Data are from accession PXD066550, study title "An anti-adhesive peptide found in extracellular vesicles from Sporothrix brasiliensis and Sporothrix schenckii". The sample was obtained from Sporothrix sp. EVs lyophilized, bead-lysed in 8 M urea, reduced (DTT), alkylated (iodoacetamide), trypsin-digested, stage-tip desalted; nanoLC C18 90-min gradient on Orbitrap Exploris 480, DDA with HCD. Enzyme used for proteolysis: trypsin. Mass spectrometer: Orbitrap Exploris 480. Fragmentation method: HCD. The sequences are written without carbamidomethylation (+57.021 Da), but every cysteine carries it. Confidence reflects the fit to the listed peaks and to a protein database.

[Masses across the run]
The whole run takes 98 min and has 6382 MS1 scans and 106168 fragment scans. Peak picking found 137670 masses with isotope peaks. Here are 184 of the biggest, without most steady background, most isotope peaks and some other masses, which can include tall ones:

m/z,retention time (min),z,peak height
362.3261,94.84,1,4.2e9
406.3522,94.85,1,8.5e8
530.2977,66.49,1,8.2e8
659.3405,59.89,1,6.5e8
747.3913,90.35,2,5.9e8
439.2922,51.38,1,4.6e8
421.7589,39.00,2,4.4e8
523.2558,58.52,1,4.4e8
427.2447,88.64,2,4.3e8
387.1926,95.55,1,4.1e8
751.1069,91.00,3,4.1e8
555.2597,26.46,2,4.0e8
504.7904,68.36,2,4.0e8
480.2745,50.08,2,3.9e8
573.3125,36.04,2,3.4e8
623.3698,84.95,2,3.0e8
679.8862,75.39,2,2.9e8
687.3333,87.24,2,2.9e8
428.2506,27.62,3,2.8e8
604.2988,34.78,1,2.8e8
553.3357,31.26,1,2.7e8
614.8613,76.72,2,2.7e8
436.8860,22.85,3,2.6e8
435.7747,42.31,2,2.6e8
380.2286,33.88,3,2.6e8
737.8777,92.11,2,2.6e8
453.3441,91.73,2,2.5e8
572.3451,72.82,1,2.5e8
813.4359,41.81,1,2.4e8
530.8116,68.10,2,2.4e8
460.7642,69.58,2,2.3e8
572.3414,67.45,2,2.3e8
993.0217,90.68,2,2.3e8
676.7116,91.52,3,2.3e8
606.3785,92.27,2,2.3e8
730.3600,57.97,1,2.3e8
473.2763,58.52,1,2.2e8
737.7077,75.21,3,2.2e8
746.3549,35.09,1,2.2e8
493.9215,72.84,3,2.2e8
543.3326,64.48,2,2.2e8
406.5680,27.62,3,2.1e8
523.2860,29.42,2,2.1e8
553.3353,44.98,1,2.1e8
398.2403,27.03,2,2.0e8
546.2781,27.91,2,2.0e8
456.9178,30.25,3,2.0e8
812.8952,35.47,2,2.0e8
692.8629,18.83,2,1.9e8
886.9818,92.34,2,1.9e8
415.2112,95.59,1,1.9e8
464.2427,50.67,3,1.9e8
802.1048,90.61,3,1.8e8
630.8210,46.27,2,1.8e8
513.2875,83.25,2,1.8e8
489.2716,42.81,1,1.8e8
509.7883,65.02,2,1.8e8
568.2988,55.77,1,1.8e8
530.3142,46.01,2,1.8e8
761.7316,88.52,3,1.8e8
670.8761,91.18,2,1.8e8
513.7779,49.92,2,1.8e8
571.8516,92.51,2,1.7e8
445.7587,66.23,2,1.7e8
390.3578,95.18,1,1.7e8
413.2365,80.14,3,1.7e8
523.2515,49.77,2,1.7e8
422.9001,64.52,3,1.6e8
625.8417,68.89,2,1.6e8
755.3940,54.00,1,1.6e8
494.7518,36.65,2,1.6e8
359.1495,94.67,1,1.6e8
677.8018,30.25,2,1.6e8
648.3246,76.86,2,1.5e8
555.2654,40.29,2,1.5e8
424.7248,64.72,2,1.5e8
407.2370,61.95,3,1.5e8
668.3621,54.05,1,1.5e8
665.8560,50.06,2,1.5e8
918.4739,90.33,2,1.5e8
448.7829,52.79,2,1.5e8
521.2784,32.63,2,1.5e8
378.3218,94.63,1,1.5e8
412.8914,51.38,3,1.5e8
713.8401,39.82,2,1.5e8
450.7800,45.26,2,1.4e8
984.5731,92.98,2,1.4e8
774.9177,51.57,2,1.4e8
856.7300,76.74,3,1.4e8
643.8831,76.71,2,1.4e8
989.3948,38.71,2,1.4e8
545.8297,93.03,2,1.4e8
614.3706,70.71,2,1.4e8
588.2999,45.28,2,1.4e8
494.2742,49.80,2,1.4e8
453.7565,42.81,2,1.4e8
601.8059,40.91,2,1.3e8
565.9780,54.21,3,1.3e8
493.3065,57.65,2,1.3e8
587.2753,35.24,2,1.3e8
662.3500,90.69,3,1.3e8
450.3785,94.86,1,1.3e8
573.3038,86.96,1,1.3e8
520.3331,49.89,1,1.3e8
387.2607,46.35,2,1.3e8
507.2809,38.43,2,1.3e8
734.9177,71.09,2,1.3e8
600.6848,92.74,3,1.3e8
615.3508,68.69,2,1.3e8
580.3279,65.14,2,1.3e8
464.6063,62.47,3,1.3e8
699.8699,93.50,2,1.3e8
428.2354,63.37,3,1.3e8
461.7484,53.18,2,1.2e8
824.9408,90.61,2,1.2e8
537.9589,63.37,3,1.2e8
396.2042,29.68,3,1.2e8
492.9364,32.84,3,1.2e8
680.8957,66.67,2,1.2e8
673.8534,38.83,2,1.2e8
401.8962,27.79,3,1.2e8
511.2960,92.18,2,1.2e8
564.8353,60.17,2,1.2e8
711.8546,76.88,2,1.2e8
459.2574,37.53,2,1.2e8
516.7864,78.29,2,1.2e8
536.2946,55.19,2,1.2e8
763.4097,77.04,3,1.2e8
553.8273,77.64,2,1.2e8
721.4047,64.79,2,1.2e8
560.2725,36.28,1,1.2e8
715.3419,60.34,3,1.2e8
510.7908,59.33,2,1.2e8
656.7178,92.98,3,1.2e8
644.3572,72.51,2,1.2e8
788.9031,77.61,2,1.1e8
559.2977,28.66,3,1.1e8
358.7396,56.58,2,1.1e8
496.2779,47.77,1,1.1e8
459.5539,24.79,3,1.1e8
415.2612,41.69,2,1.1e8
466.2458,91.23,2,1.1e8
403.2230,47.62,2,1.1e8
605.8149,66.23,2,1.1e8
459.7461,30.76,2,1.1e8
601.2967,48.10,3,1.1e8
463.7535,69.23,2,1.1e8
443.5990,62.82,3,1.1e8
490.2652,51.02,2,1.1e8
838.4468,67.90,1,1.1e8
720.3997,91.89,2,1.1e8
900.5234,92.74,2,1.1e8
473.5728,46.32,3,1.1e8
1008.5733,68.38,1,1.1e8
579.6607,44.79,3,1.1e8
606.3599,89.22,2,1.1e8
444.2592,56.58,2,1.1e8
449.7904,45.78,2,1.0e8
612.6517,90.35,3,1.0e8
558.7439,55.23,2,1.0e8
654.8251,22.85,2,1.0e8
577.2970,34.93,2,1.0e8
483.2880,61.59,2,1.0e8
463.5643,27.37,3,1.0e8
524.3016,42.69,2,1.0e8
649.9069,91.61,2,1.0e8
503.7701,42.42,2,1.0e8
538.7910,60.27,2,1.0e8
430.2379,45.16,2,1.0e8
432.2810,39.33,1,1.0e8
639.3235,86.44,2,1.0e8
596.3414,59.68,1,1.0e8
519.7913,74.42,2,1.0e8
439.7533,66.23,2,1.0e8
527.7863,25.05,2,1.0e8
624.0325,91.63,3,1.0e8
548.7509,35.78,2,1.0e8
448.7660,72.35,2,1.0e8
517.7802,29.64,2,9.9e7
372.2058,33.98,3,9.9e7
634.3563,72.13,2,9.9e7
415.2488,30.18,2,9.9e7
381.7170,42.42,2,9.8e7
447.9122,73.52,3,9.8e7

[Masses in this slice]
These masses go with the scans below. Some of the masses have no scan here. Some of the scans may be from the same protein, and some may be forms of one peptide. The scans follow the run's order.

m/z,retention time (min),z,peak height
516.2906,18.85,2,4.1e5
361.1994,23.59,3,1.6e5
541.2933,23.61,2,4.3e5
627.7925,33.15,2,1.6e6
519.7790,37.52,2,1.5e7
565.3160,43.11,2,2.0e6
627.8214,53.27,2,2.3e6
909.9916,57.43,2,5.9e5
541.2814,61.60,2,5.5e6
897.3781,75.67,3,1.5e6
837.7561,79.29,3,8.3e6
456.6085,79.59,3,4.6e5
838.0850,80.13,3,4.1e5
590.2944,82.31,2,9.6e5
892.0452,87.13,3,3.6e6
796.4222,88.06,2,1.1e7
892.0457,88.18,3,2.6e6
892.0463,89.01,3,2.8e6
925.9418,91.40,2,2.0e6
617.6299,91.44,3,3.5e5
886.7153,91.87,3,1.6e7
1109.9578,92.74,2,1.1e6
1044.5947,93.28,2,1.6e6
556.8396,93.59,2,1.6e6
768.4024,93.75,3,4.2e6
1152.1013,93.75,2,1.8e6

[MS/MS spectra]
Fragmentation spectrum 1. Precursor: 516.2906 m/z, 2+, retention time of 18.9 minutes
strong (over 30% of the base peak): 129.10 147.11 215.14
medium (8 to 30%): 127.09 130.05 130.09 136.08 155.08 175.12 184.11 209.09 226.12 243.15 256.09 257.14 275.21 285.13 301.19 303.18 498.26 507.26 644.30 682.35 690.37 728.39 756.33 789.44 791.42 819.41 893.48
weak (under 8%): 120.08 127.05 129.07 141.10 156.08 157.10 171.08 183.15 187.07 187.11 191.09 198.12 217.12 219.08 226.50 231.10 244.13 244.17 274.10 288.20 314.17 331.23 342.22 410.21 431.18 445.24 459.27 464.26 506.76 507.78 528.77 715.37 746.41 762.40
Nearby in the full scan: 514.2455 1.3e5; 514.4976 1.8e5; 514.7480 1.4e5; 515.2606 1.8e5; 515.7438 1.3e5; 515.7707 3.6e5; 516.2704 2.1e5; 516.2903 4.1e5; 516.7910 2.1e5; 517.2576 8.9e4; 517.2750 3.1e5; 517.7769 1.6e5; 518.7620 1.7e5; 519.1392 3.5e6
Interpreted peaks: y_1 (147.11) | y_3 (331.23) | y_6 (690.37) | y_7 (789.44) | y_8(2+) (459.27) | b_2 (243.15) | b_3 (342.22) | y_1-H2O (129.10) | y_1-NH3 (130.09) | b_2-NH3 (226.12) | precursor-NH3(2+) (507.78) | int(EAL) (314.17) | int(TEEA) (431.18)
Putative peptide: NKVTEEALK
Estimated confidence: 85%

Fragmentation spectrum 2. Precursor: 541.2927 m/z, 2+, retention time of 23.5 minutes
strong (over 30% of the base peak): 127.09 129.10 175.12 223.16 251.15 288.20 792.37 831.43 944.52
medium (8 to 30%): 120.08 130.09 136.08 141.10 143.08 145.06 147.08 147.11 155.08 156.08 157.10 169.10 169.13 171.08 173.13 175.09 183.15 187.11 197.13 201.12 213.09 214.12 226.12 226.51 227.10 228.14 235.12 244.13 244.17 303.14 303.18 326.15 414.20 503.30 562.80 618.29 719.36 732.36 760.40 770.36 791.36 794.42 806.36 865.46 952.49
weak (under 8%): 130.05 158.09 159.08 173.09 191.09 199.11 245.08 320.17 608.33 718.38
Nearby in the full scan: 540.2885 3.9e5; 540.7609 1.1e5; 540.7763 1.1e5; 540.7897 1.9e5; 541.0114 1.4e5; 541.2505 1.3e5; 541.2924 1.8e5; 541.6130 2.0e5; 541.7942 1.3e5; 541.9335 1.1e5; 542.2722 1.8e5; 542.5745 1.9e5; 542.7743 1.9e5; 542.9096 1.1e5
Interpreted peaks: y_1 (175.12) | y_2 (288.20) | y_4 (503.30) | y_6 (732.36) | y_7 (831.43) | y_8 (944.52) | b_2 (251.15) | y_1-NH3 (158.09) | a_2 (223.16)
Putative peptide: HLVNDSQLR
Estimated confidence: 99%

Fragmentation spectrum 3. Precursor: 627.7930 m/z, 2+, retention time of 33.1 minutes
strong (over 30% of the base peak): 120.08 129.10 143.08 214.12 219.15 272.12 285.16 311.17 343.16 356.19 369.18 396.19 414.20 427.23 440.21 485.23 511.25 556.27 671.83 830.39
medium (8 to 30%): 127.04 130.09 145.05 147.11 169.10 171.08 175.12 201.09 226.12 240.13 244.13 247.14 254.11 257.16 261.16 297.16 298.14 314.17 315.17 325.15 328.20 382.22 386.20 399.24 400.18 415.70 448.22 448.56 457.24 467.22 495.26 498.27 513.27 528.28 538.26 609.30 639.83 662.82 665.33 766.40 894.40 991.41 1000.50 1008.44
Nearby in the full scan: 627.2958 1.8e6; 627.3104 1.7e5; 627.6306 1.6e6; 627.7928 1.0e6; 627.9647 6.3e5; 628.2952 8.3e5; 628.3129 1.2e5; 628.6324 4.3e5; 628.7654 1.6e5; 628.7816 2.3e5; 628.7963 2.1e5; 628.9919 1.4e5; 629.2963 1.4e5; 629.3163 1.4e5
Interpreted peaks: y_1 (147.11) | y_2 (261.16) | y_5 (665.33) | y_7 (894.40) | y_8 (1008.44) | b_2 (247.14) | y_1-H2O (129.10) | y_1-NH3 (130.09) | y_2-NH3 (244.13) | y_8-NH3 (991.41) | a_2 (219.15) | imm(F) (120.08)
Putative peptide: FVNNDFQENK
Estimated confidence: 99%

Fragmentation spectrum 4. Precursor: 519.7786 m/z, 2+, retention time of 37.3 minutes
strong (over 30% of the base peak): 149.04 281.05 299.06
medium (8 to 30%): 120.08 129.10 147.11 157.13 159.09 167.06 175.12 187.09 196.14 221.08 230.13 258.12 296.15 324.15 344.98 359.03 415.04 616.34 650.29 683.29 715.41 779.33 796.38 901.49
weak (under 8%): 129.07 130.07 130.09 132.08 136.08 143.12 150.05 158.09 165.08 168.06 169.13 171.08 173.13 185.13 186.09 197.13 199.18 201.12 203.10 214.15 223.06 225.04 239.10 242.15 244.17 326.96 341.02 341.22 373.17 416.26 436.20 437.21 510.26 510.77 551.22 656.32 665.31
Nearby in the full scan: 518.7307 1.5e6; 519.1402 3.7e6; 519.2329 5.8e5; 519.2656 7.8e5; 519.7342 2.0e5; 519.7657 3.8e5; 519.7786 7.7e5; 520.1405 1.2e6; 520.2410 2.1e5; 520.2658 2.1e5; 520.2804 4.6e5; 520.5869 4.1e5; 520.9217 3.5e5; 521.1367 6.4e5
Interpreted peaks: y_1 (175.12) | y_3 (416.26) | y_5 (616.34) | y_6 (715.41) | y_7 (901.49) | b_2 (324.15) | y_1-NH3 (158.09) | a_2 (296.15) | precursor-H2O(2+) (510.77) | imm(W) (159.09)
Putative peptide: HWVAELQR
Estimated confidence: 99%

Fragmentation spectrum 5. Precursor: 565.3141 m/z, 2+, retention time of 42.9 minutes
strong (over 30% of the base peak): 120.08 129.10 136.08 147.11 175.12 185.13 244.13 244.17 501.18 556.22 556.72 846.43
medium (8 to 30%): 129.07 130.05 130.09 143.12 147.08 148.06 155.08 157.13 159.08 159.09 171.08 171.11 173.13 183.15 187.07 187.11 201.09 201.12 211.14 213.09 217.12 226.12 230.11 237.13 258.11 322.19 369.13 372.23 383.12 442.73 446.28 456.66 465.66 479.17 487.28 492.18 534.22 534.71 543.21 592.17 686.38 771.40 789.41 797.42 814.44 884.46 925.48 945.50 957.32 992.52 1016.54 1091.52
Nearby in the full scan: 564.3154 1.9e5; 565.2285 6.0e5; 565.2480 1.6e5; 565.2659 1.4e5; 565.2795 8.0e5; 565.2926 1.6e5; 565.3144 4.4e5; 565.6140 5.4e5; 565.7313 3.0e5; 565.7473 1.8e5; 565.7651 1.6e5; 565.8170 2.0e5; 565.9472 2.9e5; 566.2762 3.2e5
Interpreted peaks: y_1 (175.12) | y_4 (446.28) | y_7 (789.41) | y_8 (846.43) | y_9 (945.50) | y_10 (1016.54) | b_2 (185.13) | y_7-H2O (771.40) | a_2 (157.13)
Putative peptide: IAVGDEVTVAR
Estimated confidence: 95%

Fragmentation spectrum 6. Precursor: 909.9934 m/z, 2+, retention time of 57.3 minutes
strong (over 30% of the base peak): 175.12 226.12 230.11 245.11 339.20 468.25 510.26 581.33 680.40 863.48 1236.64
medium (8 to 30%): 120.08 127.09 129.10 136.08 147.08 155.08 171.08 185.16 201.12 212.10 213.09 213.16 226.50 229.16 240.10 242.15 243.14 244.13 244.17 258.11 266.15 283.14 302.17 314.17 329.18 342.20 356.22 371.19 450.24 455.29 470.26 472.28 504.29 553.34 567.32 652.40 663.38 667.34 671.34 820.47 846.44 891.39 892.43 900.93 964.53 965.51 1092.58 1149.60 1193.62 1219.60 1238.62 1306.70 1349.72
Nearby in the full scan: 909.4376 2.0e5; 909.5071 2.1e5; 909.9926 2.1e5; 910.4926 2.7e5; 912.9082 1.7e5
Interpreted peaks: y_1 (175.12) | y_4 (504.29) | y_7 (863.48) | y_8 (964.53) | y_9 (1092.58) | y_10 (1149.60) | y_11 (1236.64) | y_12 (1349.72) | b_2 (213.16) | b_3 (342.20) | b_4 (470.26) | y_11-NH3 (1219.60) | a_2 (185.16) | int(QLS) (329.18) | int(LEQ) (371.19) | imm(Y) (136.08)
Putative peptide: VLEQLSGQTPVYSK(carb)AR
Estimated confidence: 90%

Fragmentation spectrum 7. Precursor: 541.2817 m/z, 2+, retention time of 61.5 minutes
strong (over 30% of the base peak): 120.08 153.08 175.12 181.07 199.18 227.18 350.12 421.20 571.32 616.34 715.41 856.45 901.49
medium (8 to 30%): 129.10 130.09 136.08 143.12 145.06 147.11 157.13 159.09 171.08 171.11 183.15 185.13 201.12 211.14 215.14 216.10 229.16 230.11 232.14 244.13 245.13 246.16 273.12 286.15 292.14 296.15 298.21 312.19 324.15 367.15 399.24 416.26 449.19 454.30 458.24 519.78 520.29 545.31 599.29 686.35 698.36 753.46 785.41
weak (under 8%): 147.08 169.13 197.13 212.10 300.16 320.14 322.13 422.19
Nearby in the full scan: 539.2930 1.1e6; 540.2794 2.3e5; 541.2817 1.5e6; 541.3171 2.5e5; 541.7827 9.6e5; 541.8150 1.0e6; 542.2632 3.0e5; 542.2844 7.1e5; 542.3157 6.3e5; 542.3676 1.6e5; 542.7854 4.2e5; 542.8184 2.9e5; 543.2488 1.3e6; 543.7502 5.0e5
Relative to scan 4, this peptide measures about 43.01 Da heavier. The peaks in common include that scan's y_1, y_3, y_5, y_6 and y_7. Moved by the same mass: that scan's b_2 to 367.15.
Interpreted peaks: y_1 (175.12) | y_3 (416.26) | y_4 (545.31) | y_5 (616.34) | y_6 (715.41) | y_7 (901.49) | b_1 (181.07) | b_2 (367.15) | y_2-NH3 (286.15) | y_3-NH3 (399.24) | a_1 (153.08) | int(VAE) (300.16) | imm(W) (159.09)
Putative peptide: (carb)-HWVAELQR
Estimated confidence: 90%

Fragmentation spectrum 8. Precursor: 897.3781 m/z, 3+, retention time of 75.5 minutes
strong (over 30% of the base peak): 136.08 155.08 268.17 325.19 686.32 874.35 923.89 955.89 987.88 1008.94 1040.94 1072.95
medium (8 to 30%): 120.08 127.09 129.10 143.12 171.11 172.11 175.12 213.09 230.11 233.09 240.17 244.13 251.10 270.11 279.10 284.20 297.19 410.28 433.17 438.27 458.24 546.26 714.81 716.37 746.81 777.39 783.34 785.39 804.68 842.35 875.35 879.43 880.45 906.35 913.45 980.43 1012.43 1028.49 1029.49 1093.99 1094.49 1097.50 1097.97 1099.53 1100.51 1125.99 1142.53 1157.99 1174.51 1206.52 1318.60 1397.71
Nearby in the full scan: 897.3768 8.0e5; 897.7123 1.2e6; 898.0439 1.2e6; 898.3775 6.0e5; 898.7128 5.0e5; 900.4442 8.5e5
Interpreted peaks: y_1 (175.12) | y_4 (458.24) | y_11(2+) (746.81) | y_14(2+) (906.35) | y_15(2+) (987.88) | y_17(2+) (1072.95) | y_19(2+) (1157.99) | y_20(2+) (1206.52) | y_20(3+) (804.68) | b_2 (279.10) | b_4 (433.17) | b_5 (546.26) | b_7 (716.37) | b_8 (879.43) | y_11-CH4SO(2+) (714.81) | y_14-CH4SO(2+) (874.35) | y_15-CH4SO(2+) (955.89) | y_17-CH4SO(2+) (1040.94) | y_19-CH4SO(2+) (1125.99) | y_20-CH4SO(2+) (1174.51) | a_2 (251.10) | int(PGI) (268.17) | int(DPG) (270.11) | int(IGI) (284.20) | int(PGIG) (325.19) | int(PGIGI) (438.27) | imm(F) (120.08) | imm(Y) (136.08)
Putative peptide: YDPGIGIYGM(ox)DFYCCM(ox)TRPGER
Estimated confidence: 90%

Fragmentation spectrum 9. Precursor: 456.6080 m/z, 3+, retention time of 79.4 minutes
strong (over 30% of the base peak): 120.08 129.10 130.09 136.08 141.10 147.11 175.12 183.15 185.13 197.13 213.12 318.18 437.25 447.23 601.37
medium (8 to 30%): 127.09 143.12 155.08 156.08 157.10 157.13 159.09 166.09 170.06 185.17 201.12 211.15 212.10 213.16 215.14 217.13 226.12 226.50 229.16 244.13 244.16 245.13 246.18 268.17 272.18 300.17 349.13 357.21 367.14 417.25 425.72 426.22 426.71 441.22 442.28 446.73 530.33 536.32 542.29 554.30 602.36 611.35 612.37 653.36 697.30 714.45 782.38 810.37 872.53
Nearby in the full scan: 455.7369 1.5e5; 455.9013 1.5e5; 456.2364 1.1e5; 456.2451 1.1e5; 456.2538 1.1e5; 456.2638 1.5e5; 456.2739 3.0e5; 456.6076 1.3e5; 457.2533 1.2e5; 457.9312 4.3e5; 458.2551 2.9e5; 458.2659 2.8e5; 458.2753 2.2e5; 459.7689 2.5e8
Interpreted peaks: y_1 (147.11) | y_3 (318.18) | y_4 (417.25) | y_5 (530.33) | y_6 (601.37) | y_7 (714.45) | b_6 (554.30) | b_7 (653.36) | y_1-H2O (129.10) | y_1-NH3 (130.09) | y_2-NH3 (244.13) | y_3-H2O (300.17)
Putative peptide: QASPGIVIALVGNK as its M+1 isotope
Estimated confidence: 99%

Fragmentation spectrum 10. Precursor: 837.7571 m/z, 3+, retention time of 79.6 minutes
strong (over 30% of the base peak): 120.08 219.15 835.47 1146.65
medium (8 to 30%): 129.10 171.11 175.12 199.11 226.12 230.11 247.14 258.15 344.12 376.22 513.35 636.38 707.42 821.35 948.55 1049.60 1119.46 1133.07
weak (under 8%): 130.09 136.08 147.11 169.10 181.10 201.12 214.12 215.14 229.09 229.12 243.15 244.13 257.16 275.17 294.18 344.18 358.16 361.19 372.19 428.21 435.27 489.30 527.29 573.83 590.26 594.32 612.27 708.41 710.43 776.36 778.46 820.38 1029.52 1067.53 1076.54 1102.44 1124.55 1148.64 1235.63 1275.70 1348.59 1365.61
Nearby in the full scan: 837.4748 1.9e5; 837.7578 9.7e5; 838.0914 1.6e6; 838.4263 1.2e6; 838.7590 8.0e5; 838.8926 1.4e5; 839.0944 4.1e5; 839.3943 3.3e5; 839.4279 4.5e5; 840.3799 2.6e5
Interpreted peaks: y_1 (147.11) | y_2 (275.17) | y_3 (376.22) | y_4 (489.30) | y_5 (636.38) | y_6 (707.42) | y_8 (835.47) | y_9 (948.55) | y_10 (1049.60) | y_11 (1146.65) | y_11(2+) (573.83) | y_12 (1275.70) | y_20(2+) (1133.07) | b_2 (247.14) | b_3 (361.19) | b_5 (590.26) | b_11 (1365.61) | y_1-H2O (129.10) | y_1-NH3 (130.09) | y_2-H2O (257.16) | y_2-NH3 (258.15) | y_19-NH3(2+) (1067.53) | y_20-NH3(2+) (1124.55) | b_11-NH3 (1348.59) | a_2 (219.15) | int(IG) (171.11) | int(PT-H2O) (181.10) | int(PT) (199.11) | int(VN) (214.12) | int(TI) (215.14) | int(NN) (229.09) | int(TQ) (230.11) | int(NK) (243.15) | int(NND) (344.12) | imm(F) (120.08)
Putative peptide: FVNNDFQENKEPTIGAAFLTQK
Estimated confidence: 99%

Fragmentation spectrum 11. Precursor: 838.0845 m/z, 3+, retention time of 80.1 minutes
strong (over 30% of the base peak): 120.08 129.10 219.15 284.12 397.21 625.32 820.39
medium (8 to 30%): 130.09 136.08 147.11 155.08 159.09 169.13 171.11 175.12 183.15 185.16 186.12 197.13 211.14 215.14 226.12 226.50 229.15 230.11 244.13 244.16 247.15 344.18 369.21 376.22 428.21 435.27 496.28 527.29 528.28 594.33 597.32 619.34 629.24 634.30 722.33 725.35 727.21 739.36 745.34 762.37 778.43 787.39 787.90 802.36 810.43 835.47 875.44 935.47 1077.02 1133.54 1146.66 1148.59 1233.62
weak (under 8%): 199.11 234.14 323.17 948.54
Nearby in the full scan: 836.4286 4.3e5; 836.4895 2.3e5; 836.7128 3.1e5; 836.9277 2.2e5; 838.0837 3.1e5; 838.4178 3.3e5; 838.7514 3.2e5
Interpreted peaks: y_1 (147.11) | y_3 (376.22) | y_7 (778.43) | y_8 (835.47) | y_9 (948.54) | y_11 (1146.66) | y_20(2+) (1133.54) | b_2 (247.15) | y_1-H2O (129.10) | y_1-NH3 (130.09) | y_5-NH3 (619.34) | a_2 (219.15) | int(PTIG) (369.21) | imm(F) (120.08)
Putative peptide: FVNN(deam)DFQENKEPTIGAAFLTQK
Estimated confidence: 30%
Other possibilities: FVNNDFQEN(deam)KEPTIGAAFLTQK, probability 25%; FVN(deam)NDFQENKEPTIGAAFLTQK, probability 25%; FVNNDFQ(deam)ENKEPTIGAAFLTQK, probability 5%

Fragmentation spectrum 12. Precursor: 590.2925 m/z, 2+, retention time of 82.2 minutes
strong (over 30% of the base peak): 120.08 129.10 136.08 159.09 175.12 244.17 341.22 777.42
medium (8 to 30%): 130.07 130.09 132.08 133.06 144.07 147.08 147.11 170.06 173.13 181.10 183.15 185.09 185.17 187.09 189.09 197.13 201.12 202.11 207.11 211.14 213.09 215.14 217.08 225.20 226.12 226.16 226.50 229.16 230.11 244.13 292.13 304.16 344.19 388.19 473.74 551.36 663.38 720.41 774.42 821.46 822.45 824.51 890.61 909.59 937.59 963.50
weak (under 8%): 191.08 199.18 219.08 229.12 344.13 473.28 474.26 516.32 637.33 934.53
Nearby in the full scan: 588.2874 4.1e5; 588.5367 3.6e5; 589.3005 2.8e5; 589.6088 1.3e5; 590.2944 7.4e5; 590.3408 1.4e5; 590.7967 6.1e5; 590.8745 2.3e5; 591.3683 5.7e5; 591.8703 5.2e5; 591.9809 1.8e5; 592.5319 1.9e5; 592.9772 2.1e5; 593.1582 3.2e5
Interpreted peaks: y_1 (175.12) | y_2 (304.16) | y_4 (516.32) | y_5 (663.38) | y_6 (720.41) | y_7 (777.42) | y_8 (963.50) | b_2 (217.08) | y_8-NH3(2+) (473.74) | a_2 (189.09) | imm(F) (120.08) | imm(W) (159.09)
Putative peptide: DTWGGFLVER
Estimated confidence: 95%

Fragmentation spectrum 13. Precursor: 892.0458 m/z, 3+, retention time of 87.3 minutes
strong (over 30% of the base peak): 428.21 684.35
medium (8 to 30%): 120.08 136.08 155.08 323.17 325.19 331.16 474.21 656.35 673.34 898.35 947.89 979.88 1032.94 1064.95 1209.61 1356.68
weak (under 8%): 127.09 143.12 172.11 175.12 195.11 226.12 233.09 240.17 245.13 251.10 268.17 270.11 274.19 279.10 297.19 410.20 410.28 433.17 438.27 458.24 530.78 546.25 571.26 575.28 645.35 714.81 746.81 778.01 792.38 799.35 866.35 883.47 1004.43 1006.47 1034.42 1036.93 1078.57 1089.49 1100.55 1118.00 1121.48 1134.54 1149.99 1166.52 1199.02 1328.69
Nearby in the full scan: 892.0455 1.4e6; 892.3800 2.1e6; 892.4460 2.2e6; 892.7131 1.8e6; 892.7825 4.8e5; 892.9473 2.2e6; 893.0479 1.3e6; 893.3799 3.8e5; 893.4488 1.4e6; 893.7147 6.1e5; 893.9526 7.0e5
Compared with scan 8, the neutral mass is about 16.00 Da lighter. The peaks in common include scan 8's b_2, b_4, b_5, y_1, y_4 and y_11(2+). Moved by the same mass, divided by the ion's charge: scan 8's y_14(2+) to 898.35, y_15(2+) to 979.88, y_17(2+) to 1064.95, y_19(2+) to 1149.99, y_20(3+) to 799.35.
Interpreted peaks: y_1 (175.12) | y_4 (458.24) | y_11(2+) (746.81) | y_14(2+) (898.35) | y_15(2+) (979.88) | y_17(2+) (1064.95) | y_18(2+) (1121.48) | y_19(2+) (1149.99) | y_20(3+) (799.35) | b_2 (279.10) | b_4 (433.17) | b_5 (546.25) | y_8-H2O (1004.43) | y_11-CH4SO(2+) (714.81) | y_14-CH4SO(2+) (866.35) | y_15-CH4SO(2+) (947.89) | y_17-CH4SO(2+) (1032.94) | y_18-CH4SO(2+) (1089.49) | a_2 (251.10) | imm(F) (120.08) | imm(Y) (136.08)
Putative peptide: YDPGIGIYGMDFYCCM(ox)TRPGER
Estimated confidence: 85%
Other possibilities: YDPGIGIYGM(ox)DFYCCMTRPGER, probability 5%

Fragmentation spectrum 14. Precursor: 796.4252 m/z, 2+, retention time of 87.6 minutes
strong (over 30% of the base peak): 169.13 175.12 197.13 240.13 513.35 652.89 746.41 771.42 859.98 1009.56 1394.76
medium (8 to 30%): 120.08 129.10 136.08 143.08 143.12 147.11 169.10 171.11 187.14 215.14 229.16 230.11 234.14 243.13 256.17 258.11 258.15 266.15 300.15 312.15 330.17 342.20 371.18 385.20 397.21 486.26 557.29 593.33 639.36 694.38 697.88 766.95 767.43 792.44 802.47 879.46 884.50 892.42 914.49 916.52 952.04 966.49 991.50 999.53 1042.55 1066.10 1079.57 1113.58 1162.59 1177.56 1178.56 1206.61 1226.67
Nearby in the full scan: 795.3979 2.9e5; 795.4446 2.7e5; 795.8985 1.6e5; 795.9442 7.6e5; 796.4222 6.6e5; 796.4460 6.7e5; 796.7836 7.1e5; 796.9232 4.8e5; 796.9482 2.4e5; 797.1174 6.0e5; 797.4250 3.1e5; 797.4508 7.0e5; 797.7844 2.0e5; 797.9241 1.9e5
Interpreted peaks: y_1 (147.11) | y_2 (234.14) | y_3 (397.21) | y_5 (593.33) | y_6 (694.38) | y_8 (879.46) | y_9 (966.49) | y_10 (1079.57) | b_1 (143.08) | b_2 (256.17) | b_3 (385.20) | y_1-H2O (129.10) | imm(Y) (136.08)
Putative peptide: (carb)-VLEQLSGQTPVYSK
Estimated confidence: 40%

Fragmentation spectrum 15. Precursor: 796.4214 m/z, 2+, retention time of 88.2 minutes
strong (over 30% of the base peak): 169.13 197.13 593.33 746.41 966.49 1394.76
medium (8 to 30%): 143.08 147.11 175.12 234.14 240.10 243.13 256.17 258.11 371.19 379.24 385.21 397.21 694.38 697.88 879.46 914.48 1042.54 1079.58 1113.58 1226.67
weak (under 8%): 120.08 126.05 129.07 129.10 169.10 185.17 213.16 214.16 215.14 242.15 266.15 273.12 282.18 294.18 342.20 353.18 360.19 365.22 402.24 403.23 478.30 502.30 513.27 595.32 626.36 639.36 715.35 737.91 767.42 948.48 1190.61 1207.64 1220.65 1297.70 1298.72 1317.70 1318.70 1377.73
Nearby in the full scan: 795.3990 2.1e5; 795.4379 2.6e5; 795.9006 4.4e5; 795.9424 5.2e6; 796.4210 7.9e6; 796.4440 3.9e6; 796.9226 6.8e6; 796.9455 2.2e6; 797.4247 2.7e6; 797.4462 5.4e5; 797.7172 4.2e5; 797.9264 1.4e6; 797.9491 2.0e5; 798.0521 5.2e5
Interpreted peaks: y_1 (147.11) | y_2 (234.14) | y_3 (397.21) | y_5 (593.33) | y_6 (694.38) | y_8 (879.46) | y_9 (966.49) | y_10 (1079.58) | y_11 (1207.64) | b_1 (143.08) | b_2 (256.17) | b_3 (385.21) | b_4 (513.27) | b_5 (626.36) | y_1-H2O (129.10) | y_9-H2O (948.48) | y_11-NH3 (1190.61) | int(SGQ) (273.12) | int(LEQ-H2O) (353.18) | int(PVY) (360.19) | int(LEQ) (371.19)
Putative peptide: (carb)-VLEQLSGQTPVYSK
Estimated confidence: 90%

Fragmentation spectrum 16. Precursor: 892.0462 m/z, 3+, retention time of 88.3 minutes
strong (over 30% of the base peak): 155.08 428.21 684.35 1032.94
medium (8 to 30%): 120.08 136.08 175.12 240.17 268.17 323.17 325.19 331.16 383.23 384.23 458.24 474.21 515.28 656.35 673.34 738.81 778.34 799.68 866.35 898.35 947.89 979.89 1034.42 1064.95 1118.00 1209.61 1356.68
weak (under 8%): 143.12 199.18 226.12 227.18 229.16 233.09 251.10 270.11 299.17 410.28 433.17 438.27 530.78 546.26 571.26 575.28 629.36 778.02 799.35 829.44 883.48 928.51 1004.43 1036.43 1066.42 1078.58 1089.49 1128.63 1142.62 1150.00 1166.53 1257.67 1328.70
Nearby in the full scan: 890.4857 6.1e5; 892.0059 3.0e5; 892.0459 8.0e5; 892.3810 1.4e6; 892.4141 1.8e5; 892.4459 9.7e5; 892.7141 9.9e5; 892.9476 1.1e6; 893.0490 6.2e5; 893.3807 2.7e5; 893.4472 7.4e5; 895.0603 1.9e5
The same precursor as scan 13. A modification may sit on another residue here, which would move the fragments between the two sites. Recurring here: that scan's b_4, b_5, y_1, y_4, y_14(2+), y_15(2+), y_17(2+) and y_19(2+).
Interpreted peaks: y_1 (175.12) | y_4 (458.24) | y_11(2+) (738.81) | y_14(2+) (898.35) | y_15(2+) (979.89) | y_16(2+) (1036.43) | y_17(2+) (1064.95) | y_19(2+) (1150.00) | b_4 (433.17) | b_5 (546.26) | y_15-CH4SO(2+) (947.89) | y_16-CH4SO(2+) (1004.43) | y_17-CH4SO(2+) (1032.94) | y_19-CH4SO(2+) (1118.00) | a_2 (251.10) | imm(F) (120.08) | imm(Y) (136.08)
Putative peptide: YDPGIGIYGM(ox)DFYCCMTRPGER
Estimated confidence: 85%

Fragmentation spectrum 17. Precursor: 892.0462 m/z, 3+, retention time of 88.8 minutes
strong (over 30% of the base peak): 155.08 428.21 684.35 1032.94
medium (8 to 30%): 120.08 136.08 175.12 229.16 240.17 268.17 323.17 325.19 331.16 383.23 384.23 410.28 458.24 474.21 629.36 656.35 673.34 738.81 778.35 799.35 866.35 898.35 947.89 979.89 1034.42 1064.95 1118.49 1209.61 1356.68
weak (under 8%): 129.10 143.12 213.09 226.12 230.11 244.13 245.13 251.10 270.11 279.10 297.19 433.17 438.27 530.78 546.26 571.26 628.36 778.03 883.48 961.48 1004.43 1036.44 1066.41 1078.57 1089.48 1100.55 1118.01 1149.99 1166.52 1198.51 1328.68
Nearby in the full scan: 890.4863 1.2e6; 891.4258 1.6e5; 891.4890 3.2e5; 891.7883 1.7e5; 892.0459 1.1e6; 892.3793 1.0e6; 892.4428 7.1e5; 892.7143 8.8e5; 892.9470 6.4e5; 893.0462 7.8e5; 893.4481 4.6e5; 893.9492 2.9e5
The same precursor as scan 16. Shared peaks include that scan's y_1, y_4, y_11(2+), y_14(2+), y_15(2+), y_16(2+), y_17(2+) and y_19(2+).
Interpreted peaks: y_1 (175.12) | y_4 (458.24) | y_11(2+) (738.81) | y_14(2+) (898.35) | y_15(2+) (979.89) | y_16(2+) (1036.44) | y_17(2+) (1064.95) | y_19(2+) (1149.99) | y_20(3+) (799.35) | b_2 (279.10) | b_4 (433.17) | b_5 (546.26) | b_11 (1198.51) | y_14-CH4SO(2+) (866.35) | y_15-CH4SO(2+) (947.89) | y_16-CH4SO(2+) (1004.43) | y_17-CH4SO(2+) (1032.94) | a_2 (251.10) | imm(F) (120.08) | imm(Y) (136.08)
Putative peptide: YDPGIGIYGM(ox)DFYCCMTRPGER
Estimated confidence: 80%
Other possibilities: YDPGIGIYGMDFYCCM(ox)TRPGER, probability 10%

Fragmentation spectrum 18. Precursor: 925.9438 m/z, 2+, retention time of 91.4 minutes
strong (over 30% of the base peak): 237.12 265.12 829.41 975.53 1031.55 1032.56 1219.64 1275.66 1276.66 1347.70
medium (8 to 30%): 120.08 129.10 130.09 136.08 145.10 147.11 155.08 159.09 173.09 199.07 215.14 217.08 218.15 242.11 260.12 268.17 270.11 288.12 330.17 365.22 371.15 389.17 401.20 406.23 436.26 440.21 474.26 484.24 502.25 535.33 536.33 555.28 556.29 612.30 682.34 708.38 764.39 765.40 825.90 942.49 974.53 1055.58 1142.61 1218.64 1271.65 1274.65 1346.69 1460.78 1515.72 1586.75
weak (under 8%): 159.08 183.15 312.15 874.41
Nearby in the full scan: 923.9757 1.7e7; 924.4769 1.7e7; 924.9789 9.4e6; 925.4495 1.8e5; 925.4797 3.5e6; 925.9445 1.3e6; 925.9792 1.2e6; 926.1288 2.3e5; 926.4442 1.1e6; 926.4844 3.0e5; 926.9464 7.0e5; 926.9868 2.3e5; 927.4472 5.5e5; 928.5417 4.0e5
Interpreted peaks: y_1 (147.11) | y_2 (218.15) | y_4 (406.23) | y_6 (682.34) | y_7 (829.41) | y_8 (942.49) | y_9 (1055.58) | y_10 (1142.61) | y_11 (1271.65) | y_13 (1515.72) | y_14 (1586.75) | b_2 (265.12) | y_1-H2O (129.10) | y_1-NH3 (130.09) | a_2 (237.12) | int(TSA-H2O) (242.11) | int(TSA) (260.12) | int(ESL-H2O) (312.15) | int(ESL) (330.17) | int(ETSA) (389.17) | imm(F) (120.08) | imm(Y) (136.08)
Putative peptide: TYADEESLLFFETSAK
Estimated confidence: 99%

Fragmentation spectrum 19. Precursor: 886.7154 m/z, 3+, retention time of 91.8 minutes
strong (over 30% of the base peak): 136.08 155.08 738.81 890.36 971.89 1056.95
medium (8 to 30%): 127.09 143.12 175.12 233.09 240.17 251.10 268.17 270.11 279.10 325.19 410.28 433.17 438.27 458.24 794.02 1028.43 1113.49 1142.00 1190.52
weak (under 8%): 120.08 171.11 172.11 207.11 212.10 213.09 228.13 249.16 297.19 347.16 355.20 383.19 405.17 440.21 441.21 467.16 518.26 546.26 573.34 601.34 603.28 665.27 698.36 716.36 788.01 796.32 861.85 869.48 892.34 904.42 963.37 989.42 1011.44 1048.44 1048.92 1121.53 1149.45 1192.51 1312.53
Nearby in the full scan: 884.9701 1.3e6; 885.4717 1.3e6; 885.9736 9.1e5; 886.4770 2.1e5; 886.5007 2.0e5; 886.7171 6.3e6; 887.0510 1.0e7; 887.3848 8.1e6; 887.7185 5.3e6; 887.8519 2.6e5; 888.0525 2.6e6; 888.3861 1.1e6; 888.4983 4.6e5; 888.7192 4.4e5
Compared with scan 13, this peptide measures about 15.99 Da lighter. The peaks in common include that scan's b_2, b_4, b_5, y_1 and y_4. Shifted by that mass, divided by the ion's charge: that scan's y_11(2+) to 738.81, y_14(2+) to 890.36, y_15(2+) to 971.89, y_17(2+) to 1056.95, y_18(2+) to 1113.49.
Interpreted peaks: y_1 (175.12) | y_4 (458.24) | y_10(2+) (665.27) | y_11(2+) (738.81) | y_12(2+) (796.32) | y_13(2+) (861.85) | y_14(2+) (890.36) | y_15(2+) (971.89) | y_16(2+) (1028.43) | y_17(2+) (1056.95) | y_18(2+) (1113.49) | y_19(2+) (1142.00) | y_20(2+) (1190.52) | y_20(3+) (794.02) | b_2 (279.10) | b_4 (433.17) | b_5 (546.26) | b_6 (603.28) | b_7 (716.36) | y_4-NH3 (441.21) | y_9-NH3 (1149.45) | y_10-NH3 (1312.53) | y_15-NH3(2+) (963.37) | y_17-NH3(2+) (1048.44) | a_2 (251.10) | a_5 (518.26) | int(PG-CO) (127.09) | int(GI-CO) (143.12) | int(PG) (155.08) | int(GI) (171.11) | int(DP) (213.09) | int(GIG) (228.13) | int(PGI) (268.17) | int(DPG) (270.11) | int(PGIG) (325.19) | int(DPGI) (383.19) | int(PGIGI) (438.27) | int(YGMD) (467.16) | int(PGIGIY) (601.34) | imm(F) (120.08) | imm(Y) (136.08)
Putative peptide: YDPGIGIYGMDFYCCMTRPGER
Estimated confidence: 99%

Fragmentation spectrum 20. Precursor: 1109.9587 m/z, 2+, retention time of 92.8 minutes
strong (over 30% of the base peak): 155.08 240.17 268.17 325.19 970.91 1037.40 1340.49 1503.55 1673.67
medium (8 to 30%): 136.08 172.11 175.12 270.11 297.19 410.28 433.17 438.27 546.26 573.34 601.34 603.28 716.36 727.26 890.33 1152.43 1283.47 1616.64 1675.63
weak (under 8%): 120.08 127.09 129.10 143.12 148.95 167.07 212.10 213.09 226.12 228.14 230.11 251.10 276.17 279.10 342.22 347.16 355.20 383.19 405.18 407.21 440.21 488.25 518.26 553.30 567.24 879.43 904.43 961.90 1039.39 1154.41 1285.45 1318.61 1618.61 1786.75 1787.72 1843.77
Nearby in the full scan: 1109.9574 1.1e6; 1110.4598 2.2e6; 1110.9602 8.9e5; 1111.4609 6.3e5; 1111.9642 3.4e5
Against scan 19, this peptide measures about 439.22 Da lighter. Shared peaks include that scan's b_2, b_4, b_5, b_6, b_7 and y_1. Shifted by that mass, divided by the ion's charge: scan 19's y_20(2+) to 970.91 (y_16(2+) here).
Interpreted peaks: y_1 (175.12) | y_2 (276.17) | y_3 (407.21) | y_4 (567.24) | y_5 (727.26) | y_6 (890.33) | y_7 (1037.40) | y_8 (1152.43) | y_9 (1283.47) | y_10 (1340.49) | y_11 (1503.55) | y_12 (1616.64) | y_13 (1673.67) | y_14 (1786.75) | y_15 (1843.77) | y_16(2+) (970.91) | b_2 (279.10) | b_4 (433.17) | b_5 (546.26) | b_6 (603.28) | b_7 (716.36) | b_8 (879.43) | y_16-H2O(2+) (961.90) | a_2 (251.10) | a_4 (405.18) | a_5 (518.26) | int(PG-CO) (127.09) | int(PG) (155.08) | int(DP) (213.09) | int(GIG) (228.14) | int(PGI) (268.17) | int(DPG) (270.11) | int(PGIG) (325.19) | int(PGIGI) (438.27) | int(PGIGIY) (601.34) | imm(F) (120.08) | imm(Y) (136.08)
Putative peptide: YDPGIGIYGMDFYCCMTR
Estimated confidence: 99%

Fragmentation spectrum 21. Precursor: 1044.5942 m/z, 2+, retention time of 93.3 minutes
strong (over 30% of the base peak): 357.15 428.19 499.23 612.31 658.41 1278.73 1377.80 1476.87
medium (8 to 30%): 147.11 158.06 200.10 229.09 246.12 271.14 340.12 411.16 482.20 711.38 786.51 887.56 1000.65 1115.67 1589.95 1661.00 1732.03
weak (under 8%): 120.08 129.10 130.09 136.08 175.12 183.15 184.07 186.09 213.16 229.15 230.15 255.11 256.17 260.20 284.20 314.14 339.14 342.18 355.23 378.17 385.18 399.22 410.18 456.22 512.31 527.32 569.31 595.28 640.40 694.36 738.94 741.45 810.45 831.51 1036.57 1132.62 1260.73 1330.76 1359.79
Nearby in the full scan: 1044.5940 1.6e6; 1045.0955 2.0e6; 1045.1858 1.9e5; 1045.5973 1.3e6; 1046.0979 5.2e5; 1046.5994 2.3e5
Interpreted peaks: y_1 (147.11) | y_2 (260.20) | y_6 (658.41) | y_7 (786.51) | y_8 (887.56) | y_9 (1000.65) | y_10 (1115.67) | y_11 (1278.73) | y_12 (1377.80) | y_13 (1476.87) | y_13(2+) (738.94) | y_14 (1589.95) | y_15 (1661.00) | y_16 (1732.03) | b_1 (158.06) | b_2 (229.09) | b_3 (357.15) | b_4 (428.19) | b_5 (499.23) | b_6 (612.31) | b_7 (711.38) | b_8 (810.45) | y_1-H2O (129.10) | y_1-NH3 (130.09) | y_6-H2O (640.40) | y_11-H2O (1260.73) | y_12-H2O (1359.79) | b_3-H2O (339.14) | b_3-NH3 (340.12) | b_4-H2O (410.18) | b_4-NH3 (411.16) | b_5-NH3 (482.20) | b_6-NH3 (595.28) | b_7-NH3 (694.36) | int(AQ) (200.10) | int(LV) (213.16) | int(TK) (230.15) | int(AAL) (256.17) | int(AQA) (271.14) | int(ALV) (284.20) | int(AQAA) (342.18) | int(AALV) (355.23) | int(VYD) (378.17) | int(PTSL) (399.22) | int(PTSLI) (512.31) | imm(Y) (136.08)
Putative peptide: (carb)-NAQAALVVYDLTKPTSLIK
Estimated confidence: 85%

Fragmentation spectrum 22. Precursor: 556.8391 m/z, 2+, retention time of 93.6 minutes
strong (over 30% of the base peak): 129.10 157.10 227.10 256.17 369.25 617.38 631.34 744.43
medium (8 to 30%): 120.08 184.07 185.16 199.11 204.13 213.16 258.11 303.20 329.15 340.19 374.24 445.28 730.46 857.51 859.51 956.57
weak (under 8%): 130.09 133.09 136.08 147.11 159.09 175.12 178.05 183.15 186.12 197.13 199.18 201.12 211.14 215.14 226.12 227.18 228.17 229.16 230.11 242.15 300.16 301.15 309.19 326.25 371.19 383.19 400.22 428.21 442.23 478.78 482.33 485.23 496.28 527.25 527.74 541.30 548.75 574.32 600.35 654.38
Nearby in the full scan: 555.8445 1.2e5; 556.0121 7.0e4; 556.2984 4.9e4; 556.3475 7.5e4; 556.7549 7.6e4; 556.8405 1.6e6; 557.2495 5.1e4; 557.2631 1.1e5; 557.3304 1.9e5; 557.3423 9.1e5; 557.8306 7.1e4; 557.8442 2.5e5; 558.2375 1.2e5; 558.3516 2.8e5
Interpreted peaks: y_1 (147.11) | y_2 (204.13) | y_3 (303.20) | y_4 (374.24) | y_5 (445.28) | y_6 (574.32) | y_7 (631.34) | y_8 (744.43) | y_9 (857.51) | b_1 (157.10) | b_2 (256.17) | b_3 (369.25) | b_4 (482.33) | y_1-NH3 (130.09) | y_2-H2O (186.12) | a_1 (129.10) | a_2 (228.17) | int(VL-CO) (185.16) | int(LL-CO) (199.18) | int(VL) (213.16) | int(LL) (227.18) | int(AAV) (242.15) | int(GEA) (258.11) | int(LGE) (300.16) | int(VLL) (326.25) | int(GEAA) (329.15) | int(LGEA) (371.19)
Putative peptide: (carb)-LVLLGEAAVGK
Estimated confidence: 90%

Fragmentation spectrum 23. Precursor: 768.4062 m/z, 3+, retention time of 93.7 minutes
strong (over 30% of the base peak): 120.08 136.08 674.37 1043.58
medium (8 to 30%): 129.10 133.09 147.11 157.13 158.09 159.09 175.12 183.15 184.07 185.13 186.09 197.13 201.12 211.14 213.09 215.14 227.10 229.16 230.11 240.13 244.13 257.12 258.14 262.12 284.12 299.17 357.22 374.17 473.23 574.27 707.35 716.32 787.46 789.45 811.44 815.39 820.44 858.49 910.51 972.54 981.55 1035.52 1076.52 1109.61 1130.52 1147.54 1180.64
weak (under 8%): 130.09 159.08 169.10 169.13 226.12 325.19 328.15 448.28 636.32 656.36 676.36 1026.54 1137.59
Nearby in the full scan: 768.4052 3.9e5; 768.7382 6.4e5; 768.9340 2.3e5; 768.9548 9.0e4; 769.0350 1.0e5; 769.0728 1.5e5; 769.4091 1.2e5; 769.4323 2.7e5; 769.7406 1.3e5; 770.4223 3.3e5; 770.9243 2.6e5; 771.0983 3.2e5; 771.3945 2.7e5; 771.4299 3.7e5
Interpreted peaks: y_1 (147.11) | y_4 (448.28) | y_6 (674.37) | y_7 (787.46) | y_8 (858.49) | y_9 (972.54) | y_10 (1043.58) | b_2 (159.08) | b_4 (374.17) | b_5 (473.23) | b_7 (716.32) | b_8 (815.39) | b_10 (1076.52) | b_11 (1147.54) | y_1-H2O (129.10) | y_1-NH3 (130.09) | y_6-H2O (656.36) | y_10-NH3 (1026.54) | b_11-NH3 (1130.52) | int(ANA) (257.12) | int(NAI) (299.17) | int(PET) (328.15) | imm(F) (120.08)
Putative peptide: TGTNVNEVFNAIANAIPETSLK
Estimated confidence: 90%

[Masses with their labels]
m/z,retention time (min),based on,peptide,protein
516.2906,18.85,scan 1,NKVTEEALK,Nitronate monooxygenase domain-containing protein (A0ABP0BMB0)
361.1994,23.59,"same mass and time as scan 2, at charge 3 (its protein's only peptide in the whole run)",HLVNDSQLR,L-galactonate dehydratase (A0ABP0B1A0) (rests on one peptide)
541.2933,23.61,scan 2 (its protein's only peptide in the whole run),HLVNDSQLR,L-galactonate dehydratase (A0ABP0B1A0) (rests on one peptide)
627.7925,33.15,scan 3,FVNNDFQENK,VPS21
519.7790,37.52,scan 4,HWVAELQR,VPS21
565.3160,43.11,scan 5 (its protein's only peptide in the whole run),IAVGDEVTVAR,WSC domain-containing protein (A0ABP0DQ08) (rests on one peptide)
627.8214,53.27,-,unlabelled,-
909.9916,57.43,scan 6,VLEQLSGQTPVYSK(carb)AR,RPL11
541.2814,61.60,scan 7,(carb)-HWVAELQR,VPS21
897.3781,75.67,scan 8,YDPGIGIYGM(ox)DFYCCM(ox)TRPGER,RPL11
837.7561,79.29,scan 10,FVNNDFQENKEPTIGAAFLTQK,VPS21
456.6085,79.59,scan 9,QASPGIVIALVGNK as its M+1 isotope,VPS21
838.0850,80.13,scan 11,FVNN(deam)DFQENKEPTIGAAFLTQK (site uncertain),VPS21
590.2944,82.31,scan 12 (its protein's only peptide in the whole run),DTWGGFLVER,PhoD-like phosphatase metallophosphatase domain-containing protein (A0ABP0DC99) (rests on one peptide)
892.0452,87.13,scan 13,YDPGIGIYGMDFYCCM(ox)TRPGER (site uncertain),RPL11
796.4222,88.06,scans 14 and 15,(carb)-VLEQLSGQTPVYSK,RPL11
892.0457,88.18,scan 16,YDPGIGIYGM(ox)DFYCCMTRPGER,RPL11
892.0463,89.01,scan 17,YDPGIGIYGM(ox)DFYCCMTRPGER (site uncertain),RPL11
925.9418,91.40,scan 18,TYADEESLLFFETSAK,VPS21
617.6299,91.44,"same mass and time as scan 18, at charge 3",TYADEESLLFFETSAK,VPS21
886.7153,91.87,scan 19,YDPGIGIYGMDFYCCMTRPGER,RPL11
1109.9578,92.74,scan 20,YDPGIGIYGMDFYCCMTR,RPL11
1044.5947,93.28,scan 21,(carb)-NAQAALVVYDLTKPTSLIK,VPS21
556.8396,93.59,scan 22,(carb)-LVLLGEAAVGK,VPS21
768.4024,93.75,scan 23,TGTNVNEVFNAIANAIPETSLK,VPS21
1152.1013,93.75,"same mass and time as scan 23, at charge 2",TGTNVNEVFNAIANAIPETSLK,VPS21

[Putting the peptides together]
- Scans 3, 4, 7, 9, 10, 11, 18, 21, 22 and 23: 8 peptides of Vacuolar protein sorting-associated protein 21 (VPS21, A0ABP0ARD1, Sporothrix eucalyptigena). These scans cover residues 13-23, 30-51, 82-100, 103-124 and 155-192 of its 235 residues.
- Scans 6, 8, 13, 15, 16, 17, 19 and 20: 4 peptides of 60S ribosomal protein L11 (RPL11, A0ABP0CCU1, Sporothrix eucalyptigena). These scans cover residues 36-51 and 116-137 of its 172 residues. Scan 14 may belong here too.